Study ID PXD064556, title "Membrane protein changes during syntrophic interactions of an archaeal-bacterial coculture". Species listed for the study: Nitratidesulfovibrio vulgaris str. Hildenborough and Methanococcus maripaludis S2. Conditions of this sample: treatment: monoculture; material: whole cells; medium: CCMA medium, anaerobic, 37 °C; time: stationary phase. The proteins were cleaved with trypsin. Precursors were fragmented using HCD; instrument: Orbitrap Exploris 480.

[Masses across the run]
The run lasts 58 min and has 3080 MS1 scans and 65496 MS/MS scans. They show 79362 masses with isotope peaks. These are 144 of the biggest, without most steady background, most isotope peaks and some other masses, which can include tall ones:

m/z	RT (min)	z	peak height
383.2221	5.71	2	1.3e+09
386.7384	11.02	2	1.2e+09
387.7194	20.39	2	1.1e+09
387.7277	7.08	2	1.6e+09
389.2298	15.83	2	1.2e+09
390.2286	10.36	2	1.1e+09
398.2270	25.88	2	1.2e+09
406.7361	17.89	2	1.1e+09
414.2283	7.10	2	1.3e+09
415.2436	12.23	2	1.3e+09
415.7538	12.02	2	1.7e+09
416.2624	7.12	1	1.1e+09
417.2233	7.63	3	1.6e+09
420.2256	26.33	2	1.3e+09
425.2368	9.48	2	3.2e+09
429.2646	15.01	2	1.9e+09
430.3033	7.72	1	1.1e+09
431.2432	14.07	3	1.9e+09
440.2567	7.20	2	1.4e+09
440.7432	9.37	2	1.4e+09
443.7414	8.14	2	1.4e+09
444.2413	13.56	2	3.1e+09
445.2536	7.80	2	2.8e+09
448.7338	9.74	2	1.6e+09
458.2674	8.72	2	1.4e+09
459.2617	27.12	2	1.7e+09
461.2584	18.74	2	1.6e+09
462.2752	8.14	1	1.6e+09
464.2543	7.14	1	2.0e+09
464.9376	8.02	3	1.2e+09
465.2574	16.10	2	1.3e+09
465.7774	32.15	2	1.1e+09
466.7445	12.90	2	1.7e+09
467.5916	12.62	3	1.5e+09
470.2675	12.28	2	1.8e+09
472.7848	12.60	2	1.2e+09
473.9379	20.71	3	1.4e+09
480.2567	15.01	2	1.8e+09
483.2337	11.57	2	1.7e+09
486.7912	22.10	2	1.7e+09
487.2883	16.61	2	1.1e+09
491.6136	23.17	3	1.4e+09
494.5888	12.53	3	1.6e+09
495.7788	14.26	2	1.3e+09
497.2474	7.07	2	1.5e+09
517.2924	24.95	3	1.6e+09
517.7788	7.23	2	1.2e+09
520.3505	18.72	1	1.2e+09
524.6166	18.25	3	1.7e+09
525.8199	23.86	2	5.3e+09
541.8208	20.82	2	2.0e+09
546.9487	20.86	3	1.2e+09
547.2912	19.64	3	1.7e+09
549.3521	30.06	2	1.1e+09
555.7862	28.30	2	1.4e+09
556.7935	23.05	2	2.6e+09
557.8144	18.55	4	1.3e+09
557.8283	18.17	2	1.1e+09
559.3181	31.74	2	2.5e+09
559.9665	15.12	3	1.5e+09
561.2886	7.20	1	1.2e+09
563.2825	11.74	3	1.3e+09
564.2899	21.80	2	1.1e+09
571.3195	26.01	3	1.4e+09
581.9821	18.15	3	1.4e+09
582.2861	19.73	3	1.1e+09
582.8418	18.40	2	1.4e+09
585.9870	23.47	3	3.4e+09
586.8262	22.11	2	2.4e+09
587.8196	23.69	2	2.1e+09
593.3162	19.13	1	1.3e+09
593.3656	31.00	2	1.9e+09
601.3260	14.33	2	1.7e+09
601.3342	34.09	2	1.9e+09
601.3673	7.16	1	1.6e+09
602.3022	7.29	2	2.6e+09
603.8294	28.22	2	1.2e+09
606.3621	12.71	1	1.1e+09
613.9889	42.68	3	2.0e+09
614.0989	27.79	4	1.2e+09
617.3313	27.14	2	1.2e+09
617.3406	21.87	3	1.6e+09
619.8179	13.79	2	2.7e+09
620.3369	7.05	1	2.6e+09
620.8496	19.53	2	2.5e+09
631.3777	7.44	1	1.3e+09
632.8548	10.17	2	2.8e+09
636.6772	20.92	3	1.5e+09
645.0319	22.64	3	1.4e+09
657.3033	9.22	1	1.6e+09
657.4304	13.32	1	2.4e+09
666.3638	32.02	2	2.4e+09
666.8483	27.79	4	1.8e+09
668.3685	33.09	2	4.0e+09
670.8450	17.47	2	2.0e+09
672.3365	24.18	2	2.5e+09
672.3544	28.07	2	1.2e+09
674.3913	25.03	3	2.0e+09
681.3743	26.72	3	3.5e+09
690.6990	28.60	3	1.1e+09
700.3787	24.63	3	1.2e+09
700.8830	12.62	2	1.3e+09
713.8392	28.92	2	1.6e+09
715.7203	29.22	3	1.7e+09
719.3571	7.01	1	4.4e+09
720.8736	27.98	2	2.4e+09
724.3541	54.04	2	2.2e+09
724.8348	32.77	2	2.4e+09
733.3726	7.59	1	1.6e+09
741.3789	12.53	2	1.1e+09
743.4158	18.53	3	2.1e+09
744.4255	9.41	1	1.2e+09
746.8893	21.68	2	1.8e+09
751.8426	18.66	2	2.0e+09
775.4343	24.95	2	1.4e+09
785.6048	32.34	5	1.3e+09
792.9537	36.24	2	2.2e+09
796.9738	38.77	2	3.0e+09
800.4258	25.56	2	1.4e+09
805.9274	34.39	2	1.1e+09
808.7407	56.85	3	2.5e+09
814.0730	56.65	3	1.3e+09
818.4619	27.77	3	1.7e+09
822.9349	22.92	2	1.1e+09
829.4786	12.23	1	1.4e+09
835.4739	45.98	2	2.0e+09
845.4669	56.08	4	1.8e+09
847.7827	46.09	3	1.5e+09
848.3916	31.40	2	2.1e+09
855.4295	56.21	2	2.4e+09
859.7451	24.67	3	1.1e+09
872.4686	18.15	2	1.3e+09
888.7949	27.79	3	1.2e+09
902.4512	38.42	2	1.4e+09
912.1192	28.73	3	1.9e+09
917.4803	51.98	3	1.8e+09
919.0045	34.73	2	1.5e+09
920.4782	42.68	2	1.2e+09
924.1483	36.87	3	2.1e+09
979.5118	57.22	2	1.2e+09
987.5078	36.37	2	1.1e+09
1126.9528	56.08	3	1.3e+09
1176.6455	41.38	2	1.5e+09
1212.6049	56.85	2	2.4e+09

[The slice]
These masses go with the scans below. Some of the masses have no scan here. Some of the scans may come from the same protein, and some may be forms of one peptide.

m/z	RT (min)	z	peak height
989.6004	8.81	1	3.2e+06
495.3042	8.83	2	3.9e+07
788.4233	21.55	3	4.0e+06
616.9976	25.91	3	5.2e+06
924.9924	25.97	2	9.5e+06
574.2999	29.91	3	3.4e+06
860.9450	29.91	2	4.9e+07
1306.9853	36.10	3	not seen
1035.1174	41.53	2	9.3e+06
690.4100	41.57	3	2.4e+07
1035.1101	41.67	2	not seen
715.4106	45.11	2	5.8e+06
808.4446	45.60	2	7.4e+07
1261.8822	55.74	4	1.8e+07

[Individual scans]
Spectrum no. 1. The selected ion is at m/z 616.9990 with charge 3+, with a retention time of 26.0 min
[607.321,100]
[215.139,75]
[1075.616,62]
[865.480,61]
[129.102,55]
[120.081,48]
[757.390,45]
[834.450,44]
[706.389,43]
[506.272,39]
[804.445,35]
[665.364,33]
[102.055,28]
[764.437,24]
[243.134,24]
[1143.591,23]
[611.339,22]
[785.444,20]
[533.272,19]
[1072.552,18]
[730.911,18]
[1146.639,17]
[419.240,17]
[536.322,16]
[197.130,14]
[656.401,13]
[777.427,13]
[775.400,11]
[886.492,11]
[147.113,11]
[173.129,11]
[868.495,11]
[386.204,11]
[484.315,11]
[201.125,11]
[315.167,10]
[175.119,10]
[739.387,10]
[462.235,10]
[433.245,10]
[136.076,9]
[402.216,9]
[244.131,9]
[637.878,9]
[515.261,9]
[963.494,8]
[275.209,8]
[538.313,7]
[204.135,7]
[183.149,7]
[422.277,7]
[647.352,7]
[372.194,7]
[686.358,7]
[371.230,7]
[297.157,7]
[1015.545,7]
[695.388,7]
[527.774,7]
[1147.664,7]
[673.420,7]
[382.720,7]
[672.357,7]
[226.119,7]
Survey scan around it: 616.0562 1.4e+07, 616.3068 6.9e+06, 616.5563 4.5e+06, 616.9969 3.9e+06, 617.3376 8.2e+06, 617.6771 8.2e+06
Ion assignments: imm(E) 102.055; imm(F) 120.081; y1 175.119; b3 371.230; y3-NH3 402.216; y3 419.240; b4 484.315; y4 506.272; b10-H2O(2+) 527.774; y5 607.321; b6 656.401; b13(2+) 672.357; y6 706.389; y7 777.427; b7 785.444; y8 834.450; b8 886.492; y9 963.494; b9 1015.545; b10 1072.552; b11 1143.591
Best match: KEIITAETEGAVTSPFR
Posterior probability: 0.99

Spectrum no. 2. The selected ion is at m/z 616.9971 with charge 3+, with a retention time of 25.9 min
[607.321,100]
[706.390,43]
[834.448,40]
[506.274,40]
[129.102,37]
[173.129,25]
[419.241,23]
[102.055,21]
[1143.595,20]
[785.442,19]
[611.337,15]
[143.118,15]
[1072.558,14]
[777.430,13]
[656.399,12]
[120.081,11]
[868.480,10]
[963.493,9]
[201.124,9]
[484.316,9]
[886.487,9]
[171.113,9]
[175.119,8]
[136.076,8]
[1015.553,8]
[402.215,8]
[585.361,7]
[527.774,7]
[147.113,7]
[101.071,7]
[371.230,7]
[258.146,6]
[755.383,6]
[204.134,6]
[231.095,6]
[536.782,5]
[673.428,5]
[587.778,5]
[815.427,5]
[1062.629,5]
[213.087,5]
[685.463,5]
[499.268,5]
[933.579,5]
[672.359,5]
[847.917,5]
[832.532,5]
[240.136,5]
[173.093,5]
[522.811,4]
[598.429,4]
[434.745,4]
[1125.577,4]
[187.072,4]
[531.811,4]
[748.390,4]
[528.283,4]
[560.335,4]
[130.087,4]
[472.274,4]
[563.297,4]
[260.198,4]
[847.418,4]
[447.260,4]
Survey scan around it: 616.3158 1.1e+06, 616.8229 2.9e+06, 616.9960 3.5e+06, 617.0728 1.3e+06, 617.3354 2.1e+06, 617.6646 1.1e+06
Same precursor as scan 1 and at about the same time. The peaks in common include scan 1's y1, y3, y4, y5, y6, y7, y8 and y9.
Ion assignments: imm(E) 102.055; imm(F) 120.081; int. AV-CO 143.118; int. AV 171.113; int. TA 173.093; int. VT-CO 173.129; y1 175.119; int. EG 187.072; int. VT 201.124; b2-H2O 240.136; b2 258.146; b3 371.230; y3-NH3 402.215; y3 419.241; b8-H2O(2+) 434.745; b4 484.316; b9-H2O(2+) 499.268; y4 506.274; b10-H2O(2+) 527.774; b10(2+) 536.782; b11-H2O(2+) 563.297; b5 585.361; y5 607.321; b6 656.399; b13(2+) 672.359; y6 706.390; y7 777.430; b7 785.442; y8 834.448; b8-H2O 868.480; b8 886.487; y9 963.493; b10 1072.558; b11-H2O 1125.577; b11 1143.595
Best match: KEIITAETEGAVTSPFR
Posterior probability: 0.99

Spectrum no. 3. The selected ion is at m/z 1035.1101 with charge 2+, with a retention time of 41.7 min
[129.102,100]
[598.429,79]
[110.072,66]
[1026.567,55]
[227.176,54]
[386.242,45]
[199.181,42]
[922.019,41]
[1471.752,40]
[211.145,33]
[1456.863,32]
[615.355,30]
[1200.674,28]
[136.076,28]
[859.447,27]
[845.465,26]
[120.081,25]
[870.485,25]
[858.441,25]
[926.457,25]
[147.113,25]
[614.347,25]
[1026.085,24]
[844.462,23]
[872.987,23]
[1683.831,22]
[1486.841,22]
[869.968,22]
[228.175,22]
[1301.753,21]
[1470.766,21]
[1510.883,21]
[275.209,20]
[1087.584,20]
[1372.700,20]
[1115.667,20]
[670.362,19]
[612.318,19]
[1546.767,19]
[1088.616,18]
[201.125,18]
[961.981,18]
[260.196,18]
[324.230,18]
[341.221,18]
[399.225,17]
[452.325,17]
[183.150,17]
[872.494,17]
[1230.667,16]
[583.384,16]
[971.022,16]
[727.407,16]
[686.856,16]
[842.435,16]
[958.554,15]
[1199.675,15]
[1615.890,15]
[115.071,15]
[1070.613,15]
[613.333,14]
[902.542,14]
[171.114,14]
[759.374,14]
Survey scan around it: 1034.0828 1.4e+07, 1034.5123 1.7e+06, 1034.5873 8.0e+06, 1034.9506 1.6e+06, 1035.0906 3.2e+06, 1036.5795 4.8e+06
Ion assignments: y1-H2O 129.102; y1 147.113; a2 199.181; b2 227.176; y2 260.196; int. GDIL 399.225; b5 583.384; b13(2+) 670.362; y16(2+) 872.494; y8 902.542; y17(2+) 922.019; prec-H2O(2+) 1026.085; y10 1115.667; y12 1301.753; y14 1486.841; y15 1615.890
Best match: IIVKEGQSVNVGDILMIIK
Posterior probability: 0.99

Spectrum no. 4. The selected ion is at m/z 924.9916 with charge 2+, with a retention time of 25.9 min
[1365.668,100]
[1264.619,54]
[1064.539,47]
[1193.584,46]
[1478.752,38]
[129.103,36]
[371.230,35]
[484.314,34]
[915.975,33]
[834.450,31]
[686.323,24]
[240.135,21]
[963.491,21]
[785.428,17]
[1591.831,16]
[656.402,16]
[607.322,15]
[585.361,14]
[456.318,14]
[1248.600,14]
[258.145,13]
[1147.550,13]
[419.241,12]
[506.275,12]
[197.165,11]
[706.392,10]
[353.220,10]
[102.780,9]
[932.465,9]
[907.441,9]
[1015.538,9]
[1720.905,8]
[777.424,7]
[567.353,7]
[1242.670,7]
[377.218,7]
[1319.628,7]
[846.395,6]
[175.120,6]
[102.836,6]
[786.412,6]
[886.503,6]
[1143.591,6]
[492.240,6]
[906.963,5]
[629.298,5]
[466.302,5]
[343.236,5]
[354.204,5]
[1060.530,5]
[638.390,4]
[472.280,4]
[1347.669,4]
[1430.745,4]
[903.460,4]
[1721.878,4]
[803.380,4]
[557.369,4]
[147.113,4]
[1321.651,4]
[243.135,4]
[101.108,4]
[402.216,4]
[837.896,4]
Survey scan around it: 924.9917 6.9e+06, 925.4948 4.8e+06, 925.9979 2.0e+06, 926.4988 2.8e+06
The same neutral mass as scan 2, in a different charge state and at about the same time. Recurring here: scan 2's y1, y3, y4, y5, y6, y7, y8 and y9.
Ion assignments: a1 101.108; y1 175.120; b2-H2O 240.135; int. EI 243.135; b2 258.145; a3 343.236; b3-H2O 353.220; b3-NH3 354.204; b3 371.230; y3-NH3 402.216; y3 419.241; a4 456.318; b4-H2O 466.302; b4 484.314; y4 506.275; a5 557.369; b5-H2O 567.353; b5 585.361; y5 607.322; b6-H2O 638.390; b6 656.402; y6 706.392; y7 777.424; y8 834.450; y9 963.491; b9 1015.538; y10 1064.539; b11 1143.591; y11 1193.584; b12 1242.670; y12 1264.619; y13-H2O 1347.669; y13 1365.668; b14 1430.745; y14 1478.752; y15 1591.831
Best match: KEIITAETEGAVTSPFR
Posterior probability: 0.99

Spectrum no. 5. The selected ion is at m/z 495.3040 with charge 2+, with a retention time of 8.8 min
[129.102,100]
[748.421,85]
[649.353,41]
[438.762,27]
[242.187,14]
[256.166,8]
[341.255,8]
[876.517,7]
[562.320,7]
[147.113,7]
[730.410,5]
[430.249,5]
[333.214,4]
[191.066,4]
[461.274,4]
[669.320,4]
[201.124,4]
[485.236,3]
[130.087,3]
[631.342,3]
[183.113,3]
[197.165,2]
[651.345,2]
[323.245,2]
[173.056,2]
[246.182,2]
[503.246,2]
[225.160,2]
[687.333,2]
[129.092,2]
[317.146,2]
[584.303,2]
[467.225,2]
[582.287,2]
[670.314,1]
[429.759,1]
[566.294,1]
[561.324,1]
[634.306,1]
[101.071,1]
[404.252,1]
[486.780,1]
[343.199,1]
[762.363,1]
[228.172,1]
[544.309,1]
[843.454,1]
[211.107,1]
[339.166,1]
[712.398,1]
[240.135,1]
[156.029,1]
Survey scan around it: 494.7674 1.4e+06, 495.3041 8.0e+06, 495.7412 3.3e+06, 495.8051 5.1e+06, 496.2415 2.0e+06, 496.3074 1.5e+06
Ion assignments: y1-H2O 129.102; y1-NH3 130.087; y1 147.113; b2-NH3 225.160; y2-H2O 228.172; b2 242.187; y2 246.182; b5-H2O(2+) 256.166; int. STGA 317.146; b3-H2O 323.245; y3 333.214; b3 341.255; y4 404.252; y9-H2O(2+) 429.759; y9-NH3(2+) 430.249; y9(2+) 438.762; y5 461.274; y6-H2O 544.309; y6 562.320; y7-H2O 631.342; y7 649.353; y8-H2O 730.410; y8 748.421; y9 876.517
Best match: IKVSTGASVK
Posterior probability: 0.99

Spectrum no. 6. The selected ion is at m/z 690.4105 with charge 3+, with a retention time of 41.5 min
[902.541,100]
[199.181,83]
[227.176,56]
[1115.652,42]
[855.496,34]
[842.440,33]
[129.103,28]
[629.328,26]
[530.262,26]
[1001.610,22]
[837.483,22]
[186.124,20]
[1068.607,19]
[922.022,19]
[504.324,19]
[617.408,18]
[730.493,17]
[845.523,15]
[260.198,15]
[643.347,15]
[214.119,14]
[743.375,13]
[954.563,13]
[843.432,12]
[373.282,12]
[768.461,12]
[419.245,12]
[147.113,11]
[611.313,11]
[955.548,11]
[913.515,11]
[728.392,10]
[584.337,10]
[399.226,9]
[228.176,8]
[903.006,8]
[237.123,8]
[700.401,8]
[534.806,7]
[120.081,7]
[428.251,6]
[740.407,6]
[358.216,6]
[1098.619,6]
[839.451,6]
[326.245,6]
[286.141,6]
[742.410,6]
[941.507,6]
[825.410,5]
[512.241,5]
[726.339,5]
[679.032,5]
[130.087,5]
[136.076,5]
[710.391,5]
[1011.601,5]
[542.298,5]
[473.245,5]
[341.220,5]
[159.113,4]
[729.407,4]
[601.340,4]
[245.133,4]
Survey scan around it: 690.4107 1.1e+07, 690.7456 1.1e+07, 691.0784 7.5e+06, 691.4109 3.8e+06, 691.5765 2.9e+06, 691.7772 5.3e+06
Same neutral mass as scan 3, in a different charge state and at about the same time. Recurring here: scan 3's b2, y1, y2, y8, y10 and y17(2+).
Ion assignments: y1-H2O 129.103; y1-NH3 130.087; y1 147.113; int. VN-CO 186.124; a2 199.181; int. VN 214.119; b2 227.176; int. LM 245.133; y2 260.198; int. GDI 286.141; b3 326.245; int. ILM 358.216; y3 373.282; int. GDIL 399.226; b8-H2O(2+) 419.245; b8(2+) 428.251; int. DILM 473.245; y4 504.324; b10(2+) 534.806; b11(2+) 584.337; y5 617.408; y6 730.493; b7 768.461; b8-H2O 837.483; y7 845.523; b8 855.496; y8 902.541; y17-NH3(2+) 913.515; y17(2+) 922.022; b9 954.563; y9 1001.610; b10 1068.607; y10-NH3 1098.619; y10 1115.652
Best match: IIVKEGQSVNVGDILMIIK
Posterior probability: 0.99

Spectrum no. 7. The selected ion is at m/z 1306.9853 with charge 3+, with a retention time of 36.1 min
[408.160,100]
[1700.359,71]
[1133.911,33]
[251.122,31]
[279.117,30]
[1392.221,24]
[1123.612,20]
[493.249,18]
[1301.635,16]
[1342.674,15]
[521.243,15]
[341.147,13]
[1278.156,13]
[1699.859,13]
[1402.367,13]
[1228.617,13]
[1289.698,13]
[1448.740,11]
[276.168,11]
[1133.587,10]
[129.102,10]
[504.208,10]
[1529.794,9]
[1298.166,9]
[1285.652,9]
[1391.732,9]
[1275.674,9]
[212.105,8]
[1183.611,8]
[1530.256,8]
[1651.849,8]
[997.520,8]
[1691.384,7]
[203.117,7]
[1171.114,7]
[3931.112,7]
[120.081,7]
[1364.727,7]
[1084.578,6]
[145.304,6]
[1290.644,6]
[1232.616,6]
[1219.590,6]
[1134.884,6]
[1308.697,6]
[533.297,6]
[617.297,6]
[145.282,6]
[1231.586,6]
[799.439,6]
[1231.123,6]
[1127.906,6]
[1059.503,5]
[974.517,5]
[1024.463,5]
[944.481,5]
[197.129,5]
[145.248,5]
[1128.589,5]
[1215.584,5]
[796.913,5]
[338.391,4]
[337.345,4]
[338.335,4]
Ion assignments: imm(F) 120.081; y1-H2O 129.102; a2 251.122; b2 279.117; int. PNE 341.147; b3 408.160; a4 493.249; int. PNEY 504.208; b4 521.243; y4 533.297; int. PNEYI 617.297; b8 1024.463; y19(2+) 1084.578; y20-NH3(2+) 1133.587; b10-NH3 1219.590; y12 1364.727; y25(2+) 1391.732; y27(2+) 1529.794; y30(2+) 1699.859
Best match: FMEIPNEYIVEVDGDSFNVKVEPVYSSGIKKEEK
Posterior probability: 0.90

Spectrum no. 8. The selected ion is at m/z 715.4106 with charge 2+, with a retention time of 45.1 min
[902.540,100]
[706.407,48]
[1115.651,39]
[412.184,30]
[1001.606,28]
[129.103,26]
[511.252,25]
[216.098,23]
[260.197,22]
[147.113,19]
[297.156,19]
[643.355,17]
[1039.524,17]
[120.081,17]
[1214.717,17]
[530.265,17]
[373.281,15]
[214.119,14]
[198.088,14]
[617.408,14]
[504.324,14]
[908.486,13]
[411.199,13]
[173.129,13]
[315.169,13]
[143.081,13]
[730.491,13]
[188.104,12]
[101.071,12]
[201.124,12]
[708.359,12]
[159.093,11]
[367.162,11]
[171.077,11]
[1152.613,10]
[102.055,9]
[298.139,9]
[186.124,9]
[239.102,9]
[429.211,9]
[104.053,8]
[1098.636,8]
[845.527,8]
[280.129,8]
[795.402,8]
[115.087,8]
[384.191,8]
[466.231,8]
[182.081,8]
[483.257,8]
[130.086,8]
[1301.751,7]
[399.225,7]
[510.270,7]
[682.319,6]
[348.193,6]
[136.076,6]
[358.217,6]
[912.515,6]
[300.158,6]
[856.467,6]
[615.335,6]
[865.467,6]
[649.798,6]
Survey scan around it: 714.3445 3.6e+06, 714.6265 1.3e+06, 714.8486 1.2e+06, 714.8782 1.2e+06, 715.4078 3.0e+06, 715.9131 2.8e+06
Compared with scan 3, this peptide measures about 639.40 Da lighter. Shared peaks include that scan's y1, y2, y8, y10 and y12.
Ion assignments: a1 101.071; imm(M) 104.053; y1-H2O 129.103; y1-NH3 130.086; y1 147.113; int. VN-CO 186.124; a2 188.104; b2-H2O 198.088; int. VN 214.119; b2 216.098; y2 260.197; b3-H2O 297.156; b3-NH3 298.139; b3 315.169; int. ILM 358.217; y3 373.281; int. GDIL 399.225; b4-H2O 411.199; b4-NH3 412.184; b4 429.211; y4 504.324; b5-H2O 510.270; b5-NH3 511.252; y5 617.408; b7-H2O 682.319; prec-H2O(2+) 706.407; y6 730.491; b8-H2O 795.402; y8 902.540; b9-H2O 908.486; y9 1001.606; b10-H2O 1039.524; y10 1115.651; b11-H2O 1152.613; y11 1214.717; y12 1301.751
Best match: QSVNVGDILMIIK
Posterior probability: 0.99

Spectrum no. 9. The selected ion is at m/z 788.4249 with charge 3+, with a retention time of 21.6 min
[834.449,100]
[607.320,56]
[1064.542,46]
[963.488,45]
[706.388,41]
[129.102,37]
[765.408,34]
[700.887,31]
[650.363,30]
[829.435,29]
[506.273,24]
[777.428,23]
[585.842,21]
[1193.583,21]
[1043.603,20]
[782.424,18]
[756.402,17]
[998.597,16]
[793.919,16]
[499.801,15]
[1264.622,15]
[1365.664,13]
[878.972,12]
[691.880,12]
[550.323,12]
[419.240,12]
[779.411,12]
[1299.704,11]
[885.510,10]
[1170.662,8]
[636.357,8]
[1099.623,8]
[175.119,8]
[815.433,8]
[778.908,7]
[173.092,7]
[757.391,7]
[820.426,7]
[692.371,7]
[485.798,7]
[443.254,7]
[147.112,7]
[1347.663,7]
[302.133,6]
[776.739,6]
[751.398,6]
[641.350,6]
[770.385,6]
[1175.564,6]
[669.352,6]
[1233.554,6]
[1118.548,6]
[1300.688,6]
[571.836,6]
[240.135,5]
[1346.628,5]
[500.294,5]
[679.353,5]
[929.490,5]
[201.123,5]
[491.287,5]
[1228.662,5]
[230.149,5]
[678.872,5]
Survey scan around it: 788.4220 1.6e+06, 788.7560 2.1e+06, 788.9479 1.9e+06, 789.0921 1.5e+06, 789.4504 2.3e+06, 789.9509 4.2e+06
Relative to scan 1, the neutral mass is about 514.28 Da heavier. Recurring here: scan 1's y1, y3, y4, y5, y6, y7, y8 and y9. Shifted by that mass, divided by the ion's charge: that scan's b3 to 885.510 (b7 here), b4 to 998.597 (b8 here), b6 to 1170.662 (b10 here), b7 to 1299.704 (b11 here), b13(2+) to 929.490 (b17(2+) here).
Ion assignments: int. TA 173.092; y1 175.119; int. VT 201.123; a2 230.149; b2-H2O 240.135; int. TAE 302.133; y3 419.240; b7(2+) 443.254; b8-NH3(2+) 491.287; b8(2+) 499.801; y4 506.273; b9(2+) 550.323; b10(2+) 585.842; y5 607.320; b11-H2O(2+) 641.350; b11(2+) 650.363; b12-H2O(2+) 691.880; b12-NH3(2+) 692.371; b12(2+) 700.887; y6 706.388; b13-H2O(2+) 756.402; b13(2+) 765.408; y7 777.428; prec-H2O(3+) 782.424; b14(2+) 793.919; b15-H2O(2+) 820.426; b15(2+) 829.435; y8 834.449; b16(2+) 878.972; b7 885.510; b17(2+) 929.490; y9 963.488; b8 998.597; y10 1064.542; b10 1170.662; y11-H2O 1175.564; y11 1193.583; y12 1264.622; b11 1299.704; y13-H2O 1347.663; y13 1365.664
Best match: KEEKKEIITAETEGAVTSPFR
Posterior probability: 0.99

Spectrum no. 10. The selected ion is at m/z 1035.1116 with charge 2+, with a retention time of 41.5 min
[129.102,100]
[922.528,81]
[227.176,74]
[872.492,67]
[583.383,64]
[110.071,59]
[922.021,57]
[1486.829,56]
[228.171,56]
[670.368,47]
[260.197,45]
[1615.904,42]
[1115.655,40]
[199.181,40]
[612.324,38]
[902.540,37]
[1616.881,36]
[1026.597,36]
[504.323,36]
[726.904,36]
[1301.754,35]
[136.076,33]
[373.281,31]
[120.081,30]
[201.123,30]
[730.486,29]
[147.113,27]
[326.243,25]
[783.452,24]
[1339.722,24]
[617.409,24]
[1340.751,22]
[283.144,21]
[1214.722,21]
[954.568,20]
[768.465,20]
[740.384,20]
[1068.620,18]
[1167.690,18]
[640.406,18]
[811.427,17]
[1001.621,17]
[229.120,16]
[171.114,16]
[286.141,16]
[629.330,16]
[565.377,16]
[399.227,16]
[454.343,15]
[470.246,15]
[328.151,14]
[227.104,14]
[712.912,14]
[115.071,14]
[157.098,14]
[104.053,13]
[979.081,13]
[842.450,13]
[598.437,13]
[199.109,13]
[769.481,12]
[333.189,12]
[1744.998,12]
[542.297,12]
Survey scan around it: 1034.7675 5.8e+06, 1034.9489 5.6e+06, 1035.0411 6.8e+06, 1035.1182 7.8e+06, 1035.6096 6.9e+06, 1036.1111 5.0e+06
The same neutral mass as scan 6, at another charge and at about the same time. Shared peaks include that scan's y3, y4, y5, y6, y8, y9, y10 and y17(2+).
Ion assignments: imm(M) 104.053; y1-H2O 129.102; y1 147.113; int. VG 157.098; a2 199.181; int. DI-CO 201.123; b2 227.176; int. VK 228.171; int. DI 229.120; y2 260.197; int. GDI 286.141; b3 326.243; y3 373.281; int. GDIL 399.227; b4 454.343; y4 504.323; b5-H2O 565.377; b5 583.383; y5 617.409; b6 640.406; b13(2+) 670.368; b14(2+) 726.904; y6 730.486; b7 768.465; b15(2+) 783.452; y16(2+) 872.492; y8 902.540; y17(2+) 922.021; y17(2+) 13C 922.528; b9 954.568; y9 1001.621; prec-NH3(2+) 1026.597; b10 1068.620; y10 1115.655; b11 1167.690; y11 1214.722; y12 1301.754; b13 1339.722; y14 1486.829
Best match: IIVKEGQSVNVGDILMIIK
Posterior probability: 0.99

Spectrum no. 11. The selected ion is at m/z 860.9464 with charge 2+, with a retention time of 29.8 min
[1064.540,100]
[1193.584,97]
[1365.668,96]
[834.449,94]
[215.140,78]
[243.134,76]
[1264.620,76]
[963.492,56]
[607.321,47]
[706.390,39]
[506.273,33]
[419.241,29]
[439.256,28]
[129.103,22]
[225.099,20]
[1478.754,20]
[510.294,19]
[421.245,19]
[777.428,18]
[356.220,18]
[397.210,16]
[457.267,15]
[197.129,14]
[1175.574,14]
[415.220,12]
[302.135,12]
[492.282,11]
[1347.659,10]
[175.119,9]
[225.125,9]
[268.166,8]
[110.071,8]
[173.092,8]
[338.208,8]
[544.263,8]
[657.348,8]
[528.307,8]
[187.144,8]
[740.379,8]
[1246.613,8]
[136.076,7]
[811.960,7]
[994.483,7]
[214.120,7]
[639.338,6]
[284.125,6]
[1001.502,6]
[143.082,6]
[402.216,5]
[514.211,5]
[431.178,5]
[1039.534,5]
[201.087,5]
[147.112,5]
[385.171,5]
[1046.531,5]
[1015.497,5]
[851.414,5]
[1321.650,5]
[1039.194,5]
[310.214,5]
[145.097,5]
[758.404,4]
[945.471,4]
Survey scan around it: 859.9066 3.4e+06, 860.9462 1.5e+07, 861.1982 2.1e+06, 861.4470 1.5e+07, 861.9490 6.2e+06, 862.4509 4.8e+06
Relative to scan 4, this peptide measures about 128.09 Da lighter. Shared peaks include scan 4's y7, y8, y9, y10, y11, y12, y13 and y14. Moved by the same mass: scan 4's b3 to 243.134 (b2 here), b4 to 356.220 (b3 here), b5 to 457.267 (b4 here), b6 to 528.307 (b5 here), b11 to 1015.497 (b10 here).
Ion assignments: int. TA-CO 145.097; int. TA 173.092; y1 175.119; int. AE 201.087; a2 215.140; b2-H2O 225.125; b2 243.134; int. TAE-H2O 284.125; int. TAE 302.135; b3-H2O 338.208; b3 356.220; y3-NH3 402.216; int. ITAE 415.220; y3 419.241; int. AETE 431.178; b4-H2O 439.256; b4 457.267; y4 506.273; b5-H2O 510.294; b5 528.307; y5 607.321; b6-H2O 639.338; b6 657.348; y6 706.390; b7-H2O 740.379; y7 777.428; y8 834.449; y9 963.492; b10 1015.497; y10-H2O 1046.531; y10 1064.540; y11-H2O 1175.574; y11 1193.584; y12-H2O 1246.613; y12 1264.620; y13-H2O 1347.659; y13 1365.668; y14 1478.754
Best match: EIITAETEGAVTSPFR
Posterior probability: 0.99

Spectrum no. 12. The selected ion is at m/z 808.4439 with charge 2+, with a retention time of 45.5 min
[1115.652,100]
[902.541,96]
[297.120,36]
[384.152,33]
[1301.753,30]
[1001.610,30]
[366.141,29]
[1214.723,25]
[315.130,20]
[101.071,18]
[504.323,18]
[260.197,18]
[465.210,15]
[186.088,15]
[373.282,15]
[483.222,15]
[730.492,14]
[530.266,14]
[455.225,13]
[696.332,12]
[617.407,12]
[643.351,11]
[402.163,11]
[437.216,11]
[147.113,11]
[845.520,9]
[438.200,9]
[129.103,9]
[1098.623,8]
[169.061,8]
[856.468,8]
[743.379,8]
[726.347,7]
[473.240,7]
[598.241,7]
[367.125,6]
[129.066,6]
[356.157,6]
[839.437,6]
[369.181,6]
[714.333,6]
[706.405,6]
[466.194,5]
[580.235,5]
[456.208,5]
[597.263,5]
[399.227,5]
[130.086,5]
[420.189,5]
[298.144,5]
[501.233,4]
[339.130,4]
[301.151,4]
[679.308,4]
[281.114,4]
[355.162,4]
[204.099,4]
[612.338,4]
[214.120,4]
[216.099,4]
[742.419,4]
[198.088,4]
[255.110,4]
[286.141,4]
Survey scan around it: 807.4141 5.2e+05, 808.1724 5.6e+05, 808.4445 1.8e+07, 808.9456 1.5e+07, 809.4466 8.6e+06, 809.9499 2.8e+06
Relative to scan 8, the neutral mass is about 186.07 Da heavier. Recurring here: scan 8's y4, y5, y6, y8, y9, y10, y11 and y12. Shifted by that mass: scan 8's b2 to 402.163 (b4 here), b3 to 501.233 (b5 here).
Ion assignments: imm(Q) 101.071; y1-H2O 129.103; y1-NH3 130.086; y1 147.113; b2-H2O 169.061; int. GQ 186.088; int. QS-H2O 198.088; int. VN 214.120; int. QS 216.099; y2 260.197; int. GDI 286.141; b3-H2O 297.120; int. SVN 301.151; b3 315.130; y3 373.282; b4-H2O 384.152; int. GDIL 399.227; b4 402.163; a5 473.240; b5-H2O 483.222; b5 501.233; y4 504.323; b6-H2O 597.263; y5 617.407; b7-H2O 696.332; y13-H2O(2+) 706.405; y6 730.492; y7 845.520; y8 902.541; y9 1001.610; y10-NH3 1098.623; y10 1115.652; y11 1214.723; y12 1301.753
Best match: EGQSVNVGDILMIIK
Posterior probability: 0.99

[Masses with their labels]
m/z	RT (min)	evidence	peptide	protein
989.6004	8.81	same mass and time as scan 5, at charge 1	IKVSTGASVK	pycB
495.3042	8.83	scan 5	IKVSTGASVK	pycB
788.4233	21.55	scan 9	KEEKKEIITAETEGAVTSPFR	pycB
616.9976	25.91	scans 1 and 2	KEIITAETEGAVTSPFR	pycB
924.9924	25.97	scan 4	KEIITAETEGAVTSPFR	pycB
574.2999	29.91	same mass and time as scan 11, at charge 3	EIITAETEGAVTSPFR	pycB
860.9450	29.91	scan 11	EIITAETEGAVTSPFR	pycB
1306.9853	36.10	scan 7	FMEIPNEYIVEVDGDSFNVKVEPVYSSGIKKEEK	pycB
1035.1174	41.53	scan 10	IIVKEGQSVNVGDILMIIK	pycB
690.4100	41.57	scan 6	IIVKEGQSVNVGDILMIIK	pycB
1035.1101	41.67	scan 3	IIVKEGQSVNVGDILMIIK	pycB
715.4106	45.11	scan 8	QSVNVGDILMIIK	pycB
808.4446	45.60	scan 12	EGQSVNVGDILMIIK	pycB
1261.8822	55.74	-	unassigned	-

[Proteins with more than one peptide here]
- Scans 1, 2, 3, 4, 5, 6, 7, 8, 9, 10, 11 and 12: 8 peptides of Pyruvate carboxylase subunit B (pycB, Q6M0D1). These scans cover residues 458-508, 514-523 and 551-569 of its 569 residues.